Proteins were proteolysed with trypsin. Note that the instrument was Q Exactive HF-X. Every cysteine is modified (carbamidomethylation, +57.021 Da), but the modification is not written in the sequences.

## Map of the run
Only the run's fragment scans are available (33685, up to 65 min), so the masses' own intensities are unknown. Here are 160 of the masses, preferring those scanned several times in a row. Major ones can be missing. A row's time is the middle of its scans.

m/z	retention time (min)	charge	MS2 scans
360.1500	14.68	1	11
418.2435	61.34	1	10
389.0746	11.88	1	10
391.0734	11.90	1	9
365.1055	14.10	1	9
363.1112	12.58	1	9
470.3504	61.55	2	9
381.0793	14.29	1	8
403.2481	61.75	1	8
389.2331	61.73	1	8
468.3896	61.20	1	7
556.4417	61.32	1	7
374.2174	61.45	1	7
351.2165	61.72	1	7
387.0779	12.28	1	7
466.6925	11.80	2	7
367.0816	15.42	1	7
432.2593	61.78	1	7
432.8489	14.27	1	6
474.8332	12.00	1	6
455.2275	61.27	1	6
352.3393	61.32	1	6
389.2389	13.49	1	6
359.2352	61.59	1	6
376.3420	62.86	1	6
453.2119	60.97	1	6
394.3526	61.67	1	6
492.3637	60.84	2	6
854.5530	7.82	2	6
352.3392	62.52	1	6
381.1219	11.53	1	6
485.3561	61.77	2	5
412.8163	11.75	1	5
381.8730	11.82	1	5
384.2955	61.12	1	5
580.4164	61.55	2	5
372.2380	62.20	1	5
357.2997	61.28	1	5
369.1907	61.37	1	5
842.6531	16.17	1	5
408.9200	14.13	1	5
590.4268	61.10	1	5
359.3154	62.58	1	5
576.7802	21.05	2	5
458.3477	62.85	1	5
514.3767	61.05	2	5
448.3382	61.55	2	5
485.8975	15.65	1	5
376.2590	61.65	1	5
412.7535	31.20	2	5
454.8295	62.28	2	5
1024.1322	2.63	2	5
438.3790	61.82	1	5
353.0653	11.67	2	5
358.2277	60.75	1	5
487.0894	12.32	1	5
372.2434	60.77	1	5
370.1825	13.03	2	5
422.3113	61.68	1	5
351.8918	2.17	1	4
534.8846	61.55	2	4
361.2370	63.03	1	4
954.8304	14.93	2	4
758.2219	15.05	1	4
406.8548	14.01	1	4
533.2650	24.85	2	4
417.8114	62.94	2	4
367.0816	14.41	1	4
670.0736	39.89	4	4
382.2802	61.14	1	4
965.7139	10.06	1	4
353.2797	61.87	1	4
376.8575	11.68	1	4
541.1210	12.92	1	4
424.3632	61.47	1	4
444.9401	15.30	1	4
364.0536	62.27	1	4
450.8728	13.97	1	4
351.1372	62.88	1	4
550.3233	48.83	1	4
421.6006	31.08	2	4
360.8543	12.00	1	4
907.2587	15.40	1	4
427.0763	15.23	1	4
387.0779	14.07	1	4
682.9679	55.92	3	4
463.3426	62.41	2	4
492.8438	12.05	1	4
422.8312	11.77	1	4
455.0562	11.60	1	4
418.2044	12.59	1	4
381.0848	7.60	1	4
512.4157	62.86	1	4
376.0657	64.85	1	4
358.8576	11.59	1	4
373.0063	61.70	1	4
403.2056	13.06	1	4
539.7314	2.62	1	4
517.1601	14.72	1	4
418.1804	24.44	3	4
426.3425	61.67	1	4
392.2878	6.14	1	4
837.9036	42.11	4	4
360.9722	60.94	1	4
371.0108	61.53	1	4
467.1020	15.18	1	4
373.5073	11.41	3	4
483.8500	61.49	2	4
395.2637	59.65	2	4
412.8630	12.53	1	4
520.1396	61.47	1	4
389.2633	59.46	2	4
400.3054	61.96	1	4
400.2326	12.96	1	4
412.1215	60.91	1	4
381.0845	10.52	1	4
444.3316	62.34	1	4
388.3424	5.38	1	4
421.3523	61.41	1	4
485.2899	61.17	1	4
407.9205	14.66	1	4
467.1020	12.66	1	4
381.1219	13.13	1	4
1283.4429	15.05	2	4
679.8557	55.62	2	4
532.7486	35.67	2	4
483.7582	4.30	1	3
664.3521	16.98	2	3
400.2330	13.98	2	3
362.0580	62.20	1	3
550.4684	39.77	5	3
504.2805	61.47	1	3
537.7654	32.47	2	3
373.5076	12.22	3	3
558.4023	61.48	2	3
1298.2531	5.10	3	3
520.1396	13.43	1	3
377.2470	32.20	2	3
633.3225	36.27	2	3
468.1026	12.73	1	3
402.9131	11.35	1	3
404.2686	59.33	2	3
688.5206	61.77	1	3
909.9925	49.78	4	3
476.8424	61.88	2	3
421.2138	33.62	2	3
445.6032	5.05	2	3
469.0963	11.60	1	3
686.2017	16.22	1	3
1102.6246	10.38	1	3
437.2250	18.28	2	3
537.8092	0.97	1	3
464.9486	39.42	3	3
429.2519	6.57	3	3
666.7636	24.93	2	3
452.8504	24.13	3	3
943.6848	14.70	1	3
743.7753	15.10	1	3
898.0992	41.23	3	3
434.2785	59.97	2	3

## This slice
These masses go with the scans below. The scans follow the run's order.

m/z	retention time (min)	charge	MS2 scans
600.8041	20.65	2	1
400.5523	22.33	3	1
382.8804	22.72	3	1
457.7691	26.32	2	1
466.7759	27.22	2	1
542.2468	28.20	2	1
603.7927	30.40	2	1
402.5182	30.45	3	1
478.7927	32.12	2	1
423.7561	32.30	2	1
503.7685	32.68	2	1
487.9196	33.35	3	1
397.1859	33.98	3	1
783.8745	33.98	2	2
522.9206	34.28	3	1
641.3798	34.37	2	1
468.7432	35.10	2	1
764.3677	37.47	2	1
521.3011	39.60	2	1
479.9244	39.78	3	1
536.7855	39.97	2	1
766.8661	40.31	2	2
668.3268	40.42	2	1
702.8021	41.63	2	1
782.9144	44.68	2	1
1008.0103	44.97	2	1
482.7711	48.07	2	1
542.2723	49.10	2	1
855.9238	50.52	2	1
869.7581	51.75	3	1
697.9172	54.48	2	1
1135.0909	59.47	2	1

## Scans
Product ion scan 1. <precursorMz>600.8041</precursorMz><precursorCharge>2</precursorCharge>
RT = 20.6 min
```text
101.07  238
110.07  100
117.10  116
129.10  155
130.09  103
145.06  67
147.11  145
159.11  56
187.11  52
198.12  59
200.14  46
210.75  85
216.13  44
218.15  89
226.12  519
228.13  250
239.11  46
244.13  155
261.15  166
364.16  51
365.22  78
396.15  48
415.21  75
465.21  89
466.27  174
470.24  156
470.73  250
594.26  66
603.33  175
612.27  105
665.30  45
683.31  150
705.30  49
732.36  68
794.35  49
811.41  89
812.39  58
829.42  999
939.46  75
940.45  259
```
Identified fragments: 829.42: y7, 226.12: b3-18, 940.45: y8-17, 470.73: y8-17(2+), 228.13: int VQ, 101.07: immonium Q, 603.33: y5, 466.27: y4, 470.24: y8-18(2+), 244.13: b3, 129.10: y1-18, 683.31: int PEHTFA, 147.11: y1, 612.27: int PEHTF, 130.09: y1-17, 110.07: immonium H, 465.21: int PEHT, 811.41: y7-18, 218.15: y2, 365.22: y3, 415.21: y7(2+), 939.46: y8-18, 732.36: y6, 145.06: b2, 812.39: y7-17, 159.11: int SV-28, 187.11: int SV, 364.16: int PEH, 239.11: int HT, 200.14: y2-18, 216.13: a3
Candidate: GSVQPEHTFAK
P(correct): 0.99
Competing matches: -

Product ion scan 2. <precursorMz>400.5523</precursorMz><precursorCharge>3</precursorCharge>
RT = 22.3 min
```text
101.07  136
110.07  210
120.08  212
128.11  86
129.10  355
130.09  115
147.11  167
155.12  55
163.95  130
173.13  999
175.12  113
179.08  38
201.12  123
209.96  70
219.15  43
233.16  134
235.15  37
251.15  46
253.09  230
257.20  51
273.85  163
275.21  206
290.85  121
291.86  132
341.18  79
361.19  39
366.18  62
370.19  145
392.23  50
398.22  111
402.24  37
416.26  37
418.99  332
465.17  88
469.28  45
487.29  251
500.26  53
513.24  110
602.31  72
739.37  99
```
Identified fragments: 173.13: a2, 129.10: y1-18, 487.29: y4, 253.09: int HD, 120.08: immonium F, 110.07: immonium H, 275.21: y2, 147.11: y1, 370.19: y6(2+), 201.12: b2, 130.09: y1-17, 398.22: int FLH, 513.24: int FLHD, 739.37: y6, 465.17: int HDPD, 341.18: int PDK, 602.31: y5, 366.18: int LHD, 500.26: y8(2+), 257.20: y2-18, 251.15: int LH, 469.28: y4-18, 361.19: y6-18(2+), 235.15: y4-18(2+)
Candidate: TVFLHDPDKK
P(correct): 0.99
Competing matches: -

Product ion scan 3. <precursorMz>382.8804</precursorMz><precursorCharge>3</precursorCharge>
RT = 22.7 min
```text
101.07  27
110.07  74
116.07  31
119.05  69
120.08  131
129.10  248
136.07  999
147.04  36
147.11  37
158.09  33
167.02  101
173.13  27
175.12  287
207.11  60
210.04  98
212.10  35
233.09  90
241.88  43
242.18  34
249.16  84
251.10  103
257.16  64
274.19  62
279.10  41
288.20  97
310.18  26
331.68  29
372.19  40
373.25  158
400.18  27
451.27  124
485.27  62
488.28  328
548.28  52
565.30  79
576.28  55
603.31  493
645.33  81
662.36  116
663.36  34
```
Identified fragments: 136.07: immonium Y, 175.12: y1, 451.27: y3, 662.36: y5, 288.20: y2, 645.33: y5-17, 565.30: y4, 257.16: int KQ, 485.27: b4, 548.28: y4-17, 372.19: int KQD, 212.10: int PN, 242.18: b2, 158.09: y1-17, 331.68: y5(2+), 101.07: immonium Q
Candidate: IKQDPNYLR
P(correct): 0.99
Competing matches: -

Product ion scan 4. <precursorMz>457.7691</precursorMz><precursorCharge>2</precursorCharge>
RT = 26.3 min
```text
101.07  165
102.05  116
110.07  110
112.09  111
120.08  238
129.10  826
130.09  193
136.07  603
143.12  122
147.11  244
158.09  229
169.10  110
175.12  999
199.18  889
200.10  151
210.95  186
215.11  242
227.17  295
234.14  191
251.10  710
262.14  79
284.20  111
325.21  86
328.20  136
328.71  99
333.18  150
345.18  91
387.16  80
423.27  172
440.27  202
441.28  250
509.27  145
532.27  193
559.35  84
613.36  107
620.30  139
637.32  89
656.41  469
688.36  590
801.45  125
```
Identified fragments: 199.18: a2, 129.10: y1-18, 688.36: y7, 227.17: b2, 147.11: y1, 130.09: y1-17, 532.27: y5, 101.07: immonium Q, 333.18: y3, 801.45: y8, 284.20: b3, 262.14: y2
Candidate: IIGVAQADK
P(correct): 0.99
Competing matches: -

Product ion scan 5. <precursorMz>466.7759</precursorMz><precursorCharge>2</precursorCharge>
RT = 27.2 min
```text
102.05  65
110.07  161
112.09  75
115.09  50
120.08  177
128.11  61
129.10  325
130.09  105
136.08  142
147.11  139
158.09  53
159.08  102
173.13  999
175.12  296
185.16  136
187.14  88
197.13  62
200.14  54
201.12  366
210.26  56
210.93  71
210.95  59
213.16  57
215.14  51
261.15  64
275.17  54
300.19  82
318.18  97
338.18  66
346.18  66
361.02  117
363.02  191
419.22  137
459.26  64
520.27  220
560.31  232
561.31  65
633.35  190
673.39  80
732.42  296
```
Identified fragments: 173.13: a2, 201.12: b2, 129.10: y1-18, 732.42: y7, 520.27: y5, 633.35: y6, 147.11: y1, 419.22: y4, 185.16: int IV-28, 130.09: y1-17, 159.08: int TG, 318.18: y3, 187.14: int LT-28, 300.19: b3, 261.15: y2, 197.13: int LT-18, 213.16: int IV, 215.14: int LT
Candidate: SIVLTTGNK
P(correct): 0.99
Competing matches: -

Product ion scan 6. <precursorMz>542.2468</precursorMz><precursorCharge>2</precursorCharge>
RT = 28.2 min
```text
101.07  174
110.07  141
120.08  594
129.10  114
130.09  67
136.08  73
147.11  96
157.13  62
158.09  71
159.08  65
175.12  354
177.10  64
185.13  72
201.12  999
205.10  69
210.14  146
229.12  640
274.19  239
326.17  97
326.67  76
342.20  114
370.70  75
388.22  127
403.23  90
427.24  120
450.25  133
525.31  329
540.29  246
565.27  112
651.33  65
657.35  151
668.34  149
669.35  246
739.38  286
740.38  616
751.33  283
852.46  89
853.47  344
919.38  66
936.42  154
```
Identified fragments: 120.08: immonium F, 175.12: y1, 751.33: y6, 101.07: immonium Q, 936.42: y8, 450.25: y3, 565.27: y4, 158.09: y1-17, 205.10: b2, 919.38: y8-17, 177.10: a2
Candidate: FGQGEDFQR
P(correct): 0.99
Competing matches: -
Probable second peptide in the scan: DLLAQHEVR, charge 2, m/z 540.79; its peaks: 229.12: b2, 274.19: y2, 342.20: b3, 403.23: y3, 540.29: y4, 668.34: y5, 739.38: y6, 852.46: y7

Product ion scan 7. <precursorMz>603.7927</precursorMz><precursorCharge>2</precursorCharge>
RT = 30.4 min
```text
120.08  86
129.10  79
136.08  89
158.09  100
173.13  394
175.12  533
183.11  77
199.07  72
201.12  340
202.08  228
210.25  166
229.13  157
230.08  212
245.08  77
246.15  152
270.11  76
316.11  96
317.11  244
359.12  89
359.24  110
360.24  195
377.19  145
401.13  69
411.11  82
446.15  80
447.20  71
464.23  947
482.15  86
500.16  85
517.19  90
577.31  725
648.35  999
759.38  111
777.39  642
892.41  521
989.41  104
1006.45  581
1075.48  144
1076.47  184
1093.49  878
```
Identified fragments: 648.35: y6, 464.23: y4, 1093.49: y10, 577.31: y5, 777.39: y7, 1006.45: y9, 175.12: y1, 892.41: y8, 173.13: a2, 201.12: b2, 317.11: int SND, 202.08: int SN, 230.08: int ND, 1076.47: y10-17, 229.13: y2-17, 246.15: y2, 377.19: y3, 1075.48: y10-18, 759.38: y7-18, 158.09: y1-17, 316.11: int DEA, 359.12: int NDE, 446.15: int SNDE, 183.11: b2-18, 245.08: int DE, 447.20: y4-17
Candidate: ISNDEAISMAR
P(correct): 0.99
Competing matches: -

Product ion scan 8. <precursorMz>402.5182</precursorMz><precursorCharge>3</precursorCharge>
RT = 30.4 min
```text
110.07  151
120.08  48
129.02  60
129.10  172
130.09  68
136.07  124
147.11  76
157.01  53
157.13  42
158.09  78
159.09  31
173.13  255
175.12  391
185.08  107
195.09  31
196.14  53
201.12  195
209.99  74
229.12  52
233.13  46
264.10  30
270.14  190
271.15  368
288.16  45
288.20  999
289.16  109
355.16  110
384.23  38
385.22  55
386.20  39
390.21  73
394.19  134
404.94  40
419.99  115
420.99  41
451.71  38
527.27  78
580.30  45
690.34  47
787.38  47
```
Identified fragments: 129.10: y1-18, 110.07: immonium H, 394.19: y6(2+), 136.07: immonium Y, 355.16: b4-64, 527.27: y4, 147.11: y1, 390.21: y3, 130.09: y1-17, 690.34: y5, 787.38: y6, 451.71: y7(2+), 159.09: immonium W
Candidate: M(ox)GVDPYHGWK
P(correct): 0.99
Competing matches: -

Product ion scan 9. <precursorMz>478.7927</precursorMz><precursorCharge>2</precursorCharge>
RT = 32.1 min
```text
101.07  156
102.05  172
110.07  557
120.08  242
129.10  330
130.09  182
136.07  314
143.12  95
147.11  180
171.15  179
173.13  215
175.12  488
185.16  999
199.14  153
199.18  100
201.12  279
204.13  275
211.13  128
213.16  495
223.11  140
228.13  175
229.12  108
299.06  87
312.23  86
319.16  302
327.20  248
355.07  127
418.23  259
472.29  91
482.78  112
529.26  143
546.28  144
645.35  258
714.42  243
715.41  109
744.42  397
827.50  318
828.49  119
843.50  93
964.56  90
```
Identified fragments: 185.16: a2, 213.16: b2, 744.42: y7, 129.10: y1-18, 319.16: y3, 204.13: y2, 418.23: y4, 645.35: y6, 327.20: int VVQ, 130.09: y1-17, 147.11: y1, 171.15: int VV-28, 228.13: int VQ, 101.07: immonium Q, 199.14: int VV, 546.28: y5, 529.26: y5-17, 843.50: y8, 312.23: b3
Candidate: LVVVQVN(deam)GK
P(correct): 0.99
Competing matches: -

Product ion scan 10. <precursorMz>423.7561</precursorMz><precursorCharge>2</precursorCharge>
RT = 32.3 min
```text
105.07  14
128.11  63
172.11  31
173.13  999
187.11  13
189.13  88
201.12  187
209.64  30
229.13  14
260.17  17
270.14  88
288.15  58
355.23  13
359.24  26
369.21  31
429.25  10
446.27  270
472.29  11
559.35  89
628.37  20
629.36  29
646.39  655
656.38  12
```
Identified fragments: none
Candidate: not identified

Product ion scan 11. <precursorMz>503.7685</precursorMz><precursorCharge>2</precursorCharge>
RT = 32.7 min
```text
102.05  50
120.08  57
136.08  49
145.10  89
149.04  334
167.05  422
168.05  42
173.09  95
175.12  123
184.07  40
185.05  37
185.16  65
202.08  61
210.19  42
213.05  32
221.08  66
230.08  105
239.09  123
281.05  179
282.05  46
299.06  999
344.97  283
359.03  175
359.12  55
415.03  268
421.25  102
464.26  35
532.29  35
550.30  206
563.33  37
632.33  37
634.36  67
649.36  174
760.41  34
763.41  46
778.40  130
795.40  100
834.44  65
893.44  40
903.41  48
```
Identified fragments: 175.12: y1, 173.09: b2, 145.10: a2, 634.36: y6, 834.44: y8, 120.08: immonium F, 102.05: immonium E, 763.41: y7, 563.33: y5, 464.26: y4
Candidate: TAAEAVFAAR
P(correct): 0.90
Competing matches: -

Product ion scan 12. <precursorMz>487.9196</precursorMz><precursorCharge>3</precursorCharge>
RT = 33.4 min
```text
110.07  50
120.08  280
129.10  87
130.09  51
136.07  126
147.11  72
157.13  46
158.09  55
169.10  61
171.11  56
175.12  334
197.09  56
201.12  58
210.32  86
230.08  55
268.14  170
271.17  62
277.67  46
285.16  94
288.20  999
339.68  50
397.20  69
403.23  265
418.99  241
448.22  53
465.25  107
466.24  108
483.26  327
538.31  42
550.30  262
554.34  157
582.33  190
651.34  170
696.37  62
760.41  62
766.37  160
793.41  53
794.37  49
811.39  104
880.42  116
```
Identified fragments: 288.20: y2, 175.12: y1, 483.26: b4, 120.08: immonium F, 403.23: y3, 550.30: y4, 582.33: b5, 268.14: b2-17, 651.34: y5, 766.37: y6, 554.34: a5, 880.42: y7, 466.24: b4-17, 465.25: b4-18, 811.39: b7, 285.16: b2, 397.20: b7-18(2+), 271.17: y2-17, 696.37: b6, 201.12: int TV, 158.09: y1-17, 230.08: int ND, 339.68: b6-18(2+), 794.37: b7-17
Candidate: QRPTVNDTFDLR
P(correct): 0.99
Competing matches: -

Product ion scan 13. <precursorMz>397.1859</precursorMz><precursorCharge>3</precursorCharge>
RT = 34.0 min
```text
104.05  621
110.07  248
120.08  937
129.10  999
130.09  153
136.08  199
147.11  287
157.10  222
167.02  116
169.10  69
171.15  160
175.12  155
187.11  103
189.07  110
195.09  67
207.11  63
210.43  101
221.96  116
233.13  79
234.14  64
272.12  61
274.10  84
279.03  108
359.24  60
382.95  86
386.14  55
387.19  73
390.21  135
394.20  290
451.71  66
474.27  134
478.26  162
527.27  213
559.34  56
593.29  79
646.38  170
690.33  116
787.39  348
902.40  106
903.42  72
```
Relative to scan 8, this peptide measures about 16.00 Da lighter. The peaks in common include that scan's y1, y3, y4, y5, y6, y6(2+) and y7(2+).
Identified fragments: 129.10: y1-18, 104.05: immonium M, 787.39: y6, 394.20: y6(2+), 147.11: y1, 110.07: immonium H, 527.27: y4, 136.08: immonium Y, 130.09: y1-17, 390.21: y3, 690.33: y5, 189.07: b2, 902.40: y7, 451.71: y7(2+), 272.12: int GVD
Candidate: MGVDPYHGWK
P(correct): 0.99
Competing matches: -

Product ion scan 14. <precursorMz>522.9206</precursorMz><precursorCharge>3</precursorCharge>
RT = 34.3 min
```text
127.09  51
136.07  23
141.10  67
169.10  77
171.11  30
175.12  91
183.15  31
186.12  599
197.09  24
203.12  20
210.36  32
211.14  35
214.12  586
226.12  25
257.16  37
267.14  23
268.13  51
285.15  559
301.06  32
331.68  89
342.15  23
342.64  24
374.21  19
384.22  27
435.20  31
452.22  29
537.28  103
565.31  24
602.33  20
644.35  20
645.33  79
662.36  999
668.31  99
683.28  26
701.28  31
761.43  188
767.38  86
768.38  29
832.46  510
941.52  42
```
Identified fragments: 537.28: y5, 668.31: y6, 175.12: y1, 767.38: y7, 683.28: b6-18, 342.64: b6-17(2+), 136.07: immonium Y, 342.15: b6-18(2+)
Candidate: QHGYNTVVMGASFR
P(correct): 0.90
Competing matches: -

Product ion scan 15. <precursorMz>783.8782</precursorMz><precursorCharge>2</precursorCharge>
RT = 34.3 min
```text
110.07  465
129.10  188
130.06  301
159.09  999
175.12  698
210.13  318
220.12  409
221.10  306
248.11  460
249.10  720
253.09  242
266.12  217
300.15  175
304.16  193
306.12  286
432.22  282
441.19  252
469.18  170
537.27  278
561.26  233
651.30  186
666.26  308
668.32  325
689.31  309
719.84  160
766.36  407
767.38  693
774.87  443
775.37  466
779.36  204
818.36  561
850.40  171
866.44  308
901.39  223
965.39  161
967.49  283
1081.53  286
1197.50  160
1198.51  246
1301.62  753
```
Same neutral mass as scan 14, in a different charge state and at about the same time. Recurring here: that scan's y1, y5, y6 and y7.
Identified fragments: 1301.62: y12, 249.10: b2-17, 175.12: y1, 767.38: y7, 775.37: precursor-17(2+), 110.07: immonium H, 248.11: b2-18, 774.87: precursor-18(2+), 668.32: y6, 866.44: y8, 1081.53: y10, 306.12: b3-17, 967.49: y9, 537.27: y5, 266.12: b2, 651.30: y12(2+), 469.18: b4-17, 719.84: y13(2+)
Candidate: QHGYNTVVMGASFR
P(correct): 0.99
Competing matches: -
Probable second peptide in the scan: IGEVHDGAATMDWM(ox)EQEQER, charge 3, m/z 783.34; its peaks: 300.15: b3, 304.16: y2, 432.22: y3, 561.26: y4, 689.31: y5, 779.36: b8, 818.36: y6, 850.40: b9, 965.39: y7

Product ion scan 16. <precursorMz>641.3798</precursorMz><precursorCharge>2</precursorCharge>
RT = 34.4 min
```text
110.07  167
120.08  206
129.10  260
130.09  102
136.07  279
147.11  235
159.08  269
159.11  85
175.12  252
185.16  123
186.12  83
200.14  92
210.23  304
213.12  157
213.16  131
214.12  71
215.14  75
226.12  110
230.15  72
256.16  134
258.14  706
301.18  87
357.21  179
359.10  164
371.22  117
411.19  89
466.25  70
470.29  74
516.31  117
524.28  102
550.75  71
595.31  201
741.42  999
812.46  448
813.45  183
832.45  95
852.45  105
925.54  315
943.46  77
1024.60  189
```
Identified fragments: 741.42: y8, 258.14: b3, 812.46: y9, 925.54: y10, 159.08: b2, 129.10: y1-18, 147.11: y1, 1024.60: y11, 357.21: b4, 256.16: int GVV, 213.16: int VL, 185.16: int VL-28, 371.22: y8(2+), 516.31: y6, 226.12: int PQ, 524.28: int PQGGAL, 130.09: y1-17, 200.14: y2-18, 411.19: int PQGGA, 470.29: b5, 230.15: a3
Candidate: TGVVLAPQGGALAK
P(correct): 0.99
Competing matches: -

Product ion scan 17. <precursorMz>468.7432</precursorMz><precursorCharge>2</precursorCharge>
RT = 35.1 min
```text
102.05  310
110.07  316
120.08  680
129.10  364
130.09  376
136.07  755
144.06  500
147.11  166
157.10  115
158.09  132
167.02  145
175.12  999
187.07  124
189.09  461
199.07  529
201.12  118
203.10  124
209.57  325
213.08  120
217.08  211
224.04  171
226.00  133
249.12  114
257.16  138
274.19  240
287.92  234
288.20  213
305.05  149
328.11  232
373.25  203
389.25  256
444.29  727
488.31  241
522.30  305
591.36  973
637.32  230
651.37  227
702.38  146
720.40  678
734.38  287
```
Identified fragments: 175.12: y1, 120.08: immonium F, 522.30: y4, 734.38: y6, 637.32: y5, 288.20: y2, 158.09: y1-17, 203.10: b2
Candidate: TTPDSFLR
P(correct): 0.85
Competing matches: SEEFIVGR (confidence 0.10)
More than one sequence is compatible with the scan.

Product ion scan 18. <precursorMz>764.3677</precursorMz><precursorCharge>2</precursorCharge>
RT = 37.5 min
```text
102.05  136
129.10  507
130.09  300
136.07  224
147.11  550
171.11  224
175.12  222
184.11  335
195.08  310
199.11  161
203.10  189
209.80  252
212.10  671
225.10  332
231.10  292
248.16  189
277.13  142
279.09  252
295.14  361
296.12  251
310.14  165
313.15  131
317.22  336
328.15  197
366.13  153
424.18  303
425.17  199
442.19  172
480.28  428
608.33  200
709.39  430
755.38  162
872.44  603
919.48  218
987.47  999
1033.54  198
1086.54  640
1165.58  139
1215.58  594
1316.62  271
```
Identified fragments: none
Candidate: none found

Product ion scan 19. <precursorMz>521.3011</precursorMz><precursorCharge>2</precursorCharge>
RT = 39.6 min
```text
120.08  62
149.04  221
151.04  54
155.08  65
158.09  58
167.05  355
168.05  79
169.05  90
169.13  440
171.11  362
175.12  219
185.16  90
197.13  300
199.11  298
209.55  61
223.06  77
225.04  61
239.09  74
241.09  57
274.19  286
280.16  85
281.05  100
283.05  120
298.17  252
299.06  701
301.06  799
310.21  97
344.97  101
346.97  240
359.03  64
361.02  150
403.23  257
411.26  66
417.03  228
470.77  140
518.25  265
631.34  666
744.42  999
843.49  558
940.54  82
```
Identified fragments: 744.42: y6, 631.34: y5, 843.49: y7, 169.13: int PV-28, 171.11: a2, 197.13: int PV, 199.11: b2, 274.19: y2, 518.25: y4, 403.23: y3, 298.17: b3, 175.12: y1, 470.77: y8(2+), 310.21: int PVL, 280.16: b3-18, 940.54: y8, 411.26: b4, 158.09: y1-17
Candidate: TPVLLDEVR
P(correct): 0.99
Competing matches: -

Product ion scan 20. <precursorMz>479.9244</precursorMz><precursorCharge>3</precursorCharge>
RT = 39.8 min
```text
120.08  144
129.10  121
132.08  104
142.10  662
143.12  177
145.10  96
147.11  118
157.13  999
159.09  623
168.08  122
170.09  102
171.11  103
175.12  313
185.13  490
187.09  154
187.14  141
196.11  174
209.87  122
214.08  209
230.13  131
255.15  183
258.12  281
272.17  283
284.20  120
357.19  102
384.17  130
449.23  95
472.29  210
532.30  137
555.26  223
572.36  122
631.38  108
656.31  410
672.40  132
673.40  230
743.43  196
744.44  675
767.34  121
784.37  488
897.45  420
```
Identified fragments: 157.13: a2, 159.09: immonium W, 185.13: b2, 784.37: y7, 897.45: y8, 656.31: y6, 175.12: y1, 258.12: int AW, 555.26: y5, 143.12: int VA-28, 230.13: int AW-28, 384.17: y7-17(2+), 767.34: y7-17, 284.20: b3, 171.11: int VA, 357.19: int VAW, 449.23: y8(2+)
Candidate: AIVAWLQTGHADR
P(correct): 0.99
Competing matches: -

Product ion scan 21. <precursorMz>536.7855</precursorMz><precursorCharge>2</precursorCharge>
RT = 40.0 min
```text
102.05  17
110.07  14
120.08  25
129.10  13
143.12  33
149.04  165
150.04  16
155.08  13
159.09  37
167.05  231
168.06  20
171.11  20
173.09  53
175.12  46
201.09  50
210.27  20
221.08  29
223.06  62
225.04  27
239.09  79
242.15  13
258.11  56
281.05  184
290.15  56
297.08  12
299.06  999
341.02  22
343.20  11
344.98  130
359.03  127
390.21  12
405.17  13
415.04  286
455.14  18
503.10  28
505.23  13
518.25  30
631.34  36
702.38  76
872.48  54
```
Identified fragments: 702.38: y6, 290.15: y2, 258.11: b3, 872.48: y8, 173.09: a2, 201.09: b2, 175.12: y1, 631.34: y5, 518.25: y4, 102.05: immonium E, 405.17: y3
Candidate: AEGLALIDDR
P(correct): 0.90
Competing matches: -

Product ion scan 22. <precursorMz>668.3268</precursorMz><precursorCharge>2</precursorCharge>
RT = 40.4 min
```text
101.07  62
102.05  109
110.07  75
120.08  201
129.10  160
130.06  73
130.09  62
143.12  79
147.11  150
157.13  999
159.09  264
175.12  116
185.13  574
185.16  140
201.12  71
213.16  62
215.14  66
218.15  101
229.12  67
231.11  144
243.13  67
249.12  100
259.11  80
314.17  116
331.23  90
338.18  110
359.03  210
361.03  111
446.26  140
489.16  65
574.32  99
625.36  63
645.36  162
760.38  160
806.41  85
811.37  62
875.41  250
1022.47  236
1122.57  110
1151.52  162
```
Identified fragments: 157.13: a2, 185.13: b2, 875.41: y8, 1022.47: y9, 120.08: immonium F, 1151.52: y10, 645.36: y6, 760.38: y7, 129.10: y1-18, 147.11: y1, 446.26: y4, 314.17: b3, 102.05: immonium E, 218.15: y2, 574.32: y5, 331.23: y3, 201.12: y2-17, 243.13: int LE, 229.12: int DL, 215.14: int LE-28, 101.07: immonium Q, 130.09: y1-17
Candidate: ALEFDDAQDLAK
P(correct): 0.99
Competing matches: -

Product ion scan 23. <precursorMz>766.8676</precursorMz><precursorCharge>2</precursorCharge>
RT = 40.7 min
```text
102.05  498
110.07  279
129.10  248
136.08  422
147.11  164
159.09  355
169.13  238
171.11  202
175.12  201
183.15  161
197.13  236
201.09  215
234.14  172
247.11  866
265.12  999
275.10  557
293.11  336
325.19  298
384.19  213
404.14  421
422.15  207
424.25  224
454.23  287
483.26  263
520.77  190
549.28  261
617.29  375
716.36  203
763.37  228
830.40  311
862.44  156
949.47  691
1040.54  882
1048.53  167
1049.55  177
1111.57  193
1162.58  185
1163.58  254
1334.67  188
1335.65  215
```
Identified fragments: 265.12: a2, 1040.54: y9, 275.10: b2-18, 102.05: a1, 136.08: immonium Y, 404.14: b3-18, 617.29: y5, 293.11: b2, 830.40: y7, 325.19: int PLN, 454.23: y4, 129.10: y1-18, 424.25: int PLNV, 201.09: int EA, 422.15: b3, 716.36: y6, 1111.57: y10, 520.77: y9(2+), 234.14: y2, 147.11: y1
Candidate: EYEAPLNVYGYSK
P(correct): 0.99
Competing matches: -

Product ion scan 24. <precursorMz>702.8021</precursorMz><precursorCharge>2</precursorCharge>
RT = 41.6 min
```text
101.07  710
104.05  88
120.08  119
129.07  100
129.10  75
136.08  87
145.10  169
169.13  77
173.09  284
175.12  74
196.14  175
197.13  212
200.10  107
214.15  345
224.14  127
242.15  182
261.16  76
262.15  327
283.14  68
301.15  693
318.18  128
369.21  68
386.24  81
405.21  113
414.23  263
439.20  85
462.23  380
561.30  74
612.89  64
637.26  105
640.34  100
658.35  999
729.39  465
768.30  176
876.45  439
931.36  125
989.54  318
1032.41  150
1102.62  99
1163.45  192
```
Identified fragments: 101.07: a1, 214.15: a2, 262.15: y2, 1163.45: y9, 242.15: b2, 768.30: y6, 1032.41: y8, 224.14: b2-18, 931.36: y7, 637.26: y5, 104.05: immonium M, 136.08: immonium Y, 175.12: y1
Candidate: QLMTYMMEDSR
P(correct): 0.99
Competing matches: -

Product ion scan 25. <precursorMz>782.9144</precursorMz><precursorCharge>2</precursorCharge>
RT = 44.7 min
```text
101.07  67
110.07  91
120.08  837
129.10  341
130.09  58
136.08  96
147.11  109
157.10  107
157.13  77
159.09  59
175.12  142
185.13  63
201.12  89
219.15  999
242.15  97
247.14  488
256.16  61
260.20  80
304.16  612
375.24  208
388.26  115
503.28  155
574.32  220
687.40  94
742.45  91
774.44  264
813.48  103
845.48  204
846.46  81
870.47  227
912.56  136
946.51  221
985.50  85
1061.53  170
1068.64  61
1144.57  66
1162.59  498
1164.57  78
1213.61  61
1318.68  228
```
Identified fragments: 219.15: a2, 120.08: immonium F, 304.16: b3, 1162.59: y11, 247.14: b2, 129.10: y1-18, 1318.68: y13, 574.32: y5, 1061.53: y10, 503.28: y4, 388.26: y3, 147.11: y1, 157.10: int VG, 242.15: int QL, 687.40: y6, 201.12: int VT, 260.20: y2, 157.13: int LA-28, 101.07: immonium Q, 1144.57: y11-18, 185.13: int LA, 256.16: int VGV, 130.09: y1-17
Candidate: FVGVTSTADLADQLK
P(correct): 0.99
Competing matches: -

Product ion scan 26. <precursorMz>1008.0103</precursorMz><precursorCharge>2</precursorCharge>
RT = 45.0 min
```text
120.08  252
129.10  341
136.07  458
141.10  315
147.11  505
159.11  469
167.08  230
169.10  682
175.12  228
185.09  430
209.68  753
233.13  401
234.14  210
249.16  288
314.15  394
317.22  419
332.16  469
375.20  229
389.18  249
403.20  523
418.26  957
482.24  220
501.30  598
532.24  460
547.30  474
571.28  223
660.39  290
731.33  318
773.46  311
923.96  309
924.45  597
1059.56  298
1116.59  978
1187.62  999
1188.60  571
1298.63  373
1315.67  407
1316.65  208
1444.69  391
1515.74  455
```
Identified fragments: 1187.62: y12, 1116.59: y11, 418.26: y4, 169.10: b2, 924.45: y18(2+) iso1, 403.20: int APSF, 147.11: y1, 547.30: y5, 332.16: int PSF, 532.24: int PSFAE, 1515.74: y15, 185.09: int PS, 317.22: y3, 1315.67: y13, 314.15: int PSF-18, 1298.63: y13-17, 129.10: y1-18, 141.10: a2, 773.46: y7, 923.96: y18(2+), 1059.56: y10, 660.39: y6, 120.08: immonium F, 167.08: int PS-18, 571.28: b6, 482.24: b5-18
Candidate: PAPSFAEQAGGNDLLETGIK
P(correct): 0.99
Competing matches: -

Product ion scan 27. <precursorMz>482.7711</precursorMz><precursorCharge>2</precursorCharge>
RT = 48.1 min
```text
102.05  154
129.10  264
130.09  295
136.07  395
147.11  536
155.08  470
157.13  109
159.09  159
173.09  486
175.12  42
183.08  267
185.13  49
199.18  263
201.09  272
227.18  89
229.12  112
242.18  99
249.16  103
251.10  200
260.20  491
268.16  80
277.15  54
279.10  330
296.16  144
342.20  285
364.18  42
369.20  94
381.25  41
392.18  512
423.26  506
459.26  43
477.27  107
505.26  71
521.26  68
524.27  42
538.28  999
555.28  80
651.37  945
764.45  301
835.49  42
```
Identified fragments: 538.28: y4, 651.37: y5, 147.11: y1, 392.18: int LDY, 423.26: y3, 260.20: y2, 173.09: a2, 136.07: immonium Y, 279.10: int DY, 764.45: y6, 130.09: y1-17, 342.20: int LLD, 201.09: b2, 183.08: b2-18, 129.10: y1-18, 199.18: int LL-28, 251.10: int DY-28, 102.05: a1, 296.16: b3-18, 229.12: int LD, 157.13: int AL-28, 249.16: int YL-28, 242.18: y2-18, 227.18: int LL, 505.26: int LLDY, 521.26: y4-17, 277.15: int YL, 185.13: int AL, 835.49: y7, 524.27: b5-18
Candidate: EALLDYLK
P(correct): 0.99
Competing matches: -

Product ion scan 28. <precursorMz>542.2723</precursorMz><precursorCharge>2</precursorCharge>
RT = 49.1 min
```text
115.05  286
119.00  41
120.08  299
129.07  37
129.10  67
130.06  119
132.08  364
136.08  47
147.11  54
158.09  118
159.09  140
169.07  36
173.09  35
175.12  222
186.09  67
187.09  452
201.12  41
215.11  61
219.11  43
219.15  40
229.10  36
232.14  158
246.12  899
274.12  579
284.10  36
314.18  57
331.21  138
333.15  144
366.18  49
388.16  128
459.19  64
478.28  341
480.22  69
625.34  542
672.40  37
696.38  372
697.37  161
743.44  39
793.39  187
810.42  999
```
Identified fragments: 810.42: y7, 246.12: a2, 274.12: b2, 625.34: y5, 696.38: y6, 478.28: y4, 120.08: immonium F, 175.12: y1, 793.39: y7-17, 232.14: y2, 333.15: int NAF, 159.09: immonium W, 331.21: y3, 388.16: b3, 158.09: y1-17, 480.22: int NAFF, 186.09: int NA, 459.19: b4, 215.11: y2-17, 314.18: y3-17, 366.18: int AFF, 219.11: int AF
Candidate: SWNAFFVGR
P(correct): 0.99
Competing matches: -

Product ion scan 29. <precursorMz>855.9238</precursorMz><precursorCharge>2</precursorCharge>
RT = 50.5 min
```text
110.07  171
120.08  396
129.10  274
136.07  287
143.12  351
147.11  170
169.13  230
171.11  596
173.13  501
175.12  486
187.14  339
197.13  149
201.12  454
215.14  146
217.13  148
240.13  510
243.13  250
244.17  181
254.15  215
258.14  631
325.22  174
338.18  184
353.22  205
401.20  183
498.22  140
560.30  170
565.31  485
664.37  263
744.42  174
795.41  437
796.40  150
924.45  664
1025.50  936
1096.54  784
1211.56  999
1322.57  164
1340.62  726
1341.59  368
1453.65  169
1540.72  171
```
Identified fragments: 1211.56: y10, 1025.50: y8, 1096.54: y9, 1340.62: y11, 924.45: y7, 258.14: b3, 171.11: b2, 240.13: b3-18, 173.13: int SL-28, 175.12: y1, 565.31: y4, 201.12: int SL, 795.41: y6, 143.12: a2, 136.07: immonium Y, 664.37: y5, 243.13: int LE, 353.22: b4-18, 338.18: y2, 401.20: int ASLE, 1540.72: y13, 215.14: int LE-28
Candidate: VASLEDATEMVNLYR
P(correct): 0.99
Competing matches: -

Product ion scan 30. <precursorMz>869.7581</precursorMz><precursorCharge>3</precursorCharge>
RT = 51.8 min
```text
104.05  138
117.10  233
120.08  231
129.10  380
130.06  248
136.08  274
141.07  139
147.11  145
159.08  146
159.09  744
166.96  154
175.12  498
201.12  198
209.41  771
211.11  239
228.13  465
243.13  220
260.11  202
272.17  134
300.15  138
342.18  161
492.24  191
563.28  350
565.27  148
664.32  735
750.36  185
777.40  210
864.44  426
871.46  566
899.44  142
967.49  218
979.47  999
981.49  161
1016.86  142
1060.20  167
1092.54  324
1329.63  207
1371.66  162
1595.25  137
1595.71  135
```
Identified fragments: 979.47: y9, 159.09: immonium W, 664.32: y6, 175.12: y1, 228.13: b2, 864.44: y8, 563.28: y5, 1092.54: y10, 136.08: immonium Y, 211.11: b2-17, 777.40: y7, 1329.63: b12, 201.12: int IS, 492.24: y4, 342.18: b3, 159.08: int AS, 899.44: b8, 141.07: int AS-18
Candidate: VQNYVASHISTEWIDSLTATSER
P(correct): 0.99
Competing matches: -

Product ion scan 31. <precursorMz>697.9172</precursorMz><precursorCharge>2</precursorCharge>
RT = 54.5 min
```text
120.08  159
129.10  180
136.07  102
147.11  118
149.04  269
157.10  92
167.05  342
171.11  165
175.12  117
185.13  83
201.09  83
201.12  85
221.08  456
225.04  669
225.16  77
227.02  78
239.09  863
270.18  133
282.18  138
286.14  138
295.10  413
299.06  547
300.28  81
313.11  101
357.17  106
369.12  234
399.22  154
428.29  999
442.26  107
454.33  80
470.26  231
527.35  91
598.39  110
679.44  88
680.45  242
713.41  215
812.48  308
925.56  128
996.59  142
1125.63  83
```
Identified fragments: 428.29: y4, 812.48: y8, 470.26: b5, 713.41: y7, 129.10: y1-18, 171.11: b2, 399.22: b4, 282.18: int PAL, 286.14: int GVE, 270.18: b3, 925.56: y9, 147.11: y1, 598.39: y6, 442.26: a5, 357.17: int GVEA, 527.35: y5
Candidate: LGVEALVDAVPALK
P(correct): 0.99
Competing matches: -

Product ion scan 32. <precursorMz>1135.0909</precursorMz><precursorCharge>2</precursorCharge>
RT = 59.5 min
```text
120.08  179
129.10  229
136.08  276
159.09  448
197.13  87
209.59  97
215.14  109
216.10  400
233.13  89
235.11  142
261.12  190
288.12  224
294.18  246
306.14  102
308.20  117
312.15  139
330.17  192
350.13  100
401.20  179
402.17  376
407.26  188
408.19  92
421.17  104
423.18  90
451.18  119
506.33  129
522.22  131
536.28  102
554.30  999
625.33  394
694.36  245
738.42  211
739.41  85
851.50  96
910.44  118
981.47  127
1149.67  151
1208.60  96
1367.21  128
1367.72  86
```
Identified fragments: 554.30: y4, 625.33: y5, 136.08: immonium Y, 294.18: y2, 129.10: y1-18, 288.12: int TDA, 738.42: y6, 330.17: b3, 261.12: int PY, 401.20: b4, 120.08: immonium F, 1149.67: y10, 235.11: int AY, 312.15: b3-18, 451.18: int TDAY, 215.14: b2, 421.17: int DAYA, 306.14: int AYA, 350.13: int DAY, 851.50: y7, 408.19: int PYF, 233.13: int PY-28, 197.13: b2-18
Candidate: ITDAYAADADIANLLLAPYFK
P(correct): 0.90
Competing matches: -

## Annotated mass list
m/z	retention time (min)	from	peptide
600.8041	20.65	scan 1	GSVQPEHTFAK
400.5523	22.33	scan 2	TVFLHDPDKK
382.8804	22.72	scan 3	IKQDPNYLR
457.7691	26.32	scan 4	IIGVAQADK
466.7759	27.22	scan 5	SIVLTTGNK
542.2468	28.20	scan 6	FGQGEDFQR
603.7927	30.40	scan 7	ISNDEAISMAR
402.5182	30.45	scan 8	M(ox)GVDPYHGWK
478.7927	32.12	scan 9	LVVVQVN(deam)GK
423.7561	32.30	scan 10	unlabelled
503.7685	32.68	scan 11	TAAEAVFAAR
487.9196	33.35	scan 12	QRPTVNDTFDLR
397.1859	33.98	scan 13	MGVDPYHGWK
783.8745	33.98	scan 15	QHGYNTVVMGASFR
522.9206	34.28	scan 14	QHGYNTVVMGASFR
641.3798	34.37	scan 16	TGVVLAPQGGALAK
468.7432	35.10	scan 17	TTPDSFLR
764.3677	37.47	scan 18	unlabelled
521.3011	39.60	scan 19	TPVLLDEVR
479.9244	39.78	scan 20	AIVAWLQTGHADR
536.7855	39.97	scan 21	AEGLALIDDR
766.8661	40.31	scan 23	EYEAPLNVYGYSK
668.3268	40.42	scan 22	ALEFDDAQDLAK
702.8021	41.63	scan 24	QLMTYMMEDSR
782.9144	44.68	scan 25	FVGVTSTADLADQLK
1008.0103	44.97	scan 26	PAPSFAEQAGGNDLLETGIK
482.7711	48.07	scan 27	EALLDYLK
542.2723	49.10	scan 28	SWNAFFVGR
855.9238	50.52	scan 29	VASLEDATEMVNLYR
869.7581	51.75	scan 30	VQNYVASHISTEWIDSLTATSER
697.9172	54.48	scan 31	LGVEALVDAVPALK
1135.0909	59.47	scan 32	ITDAYAADADIANLLLAPYFK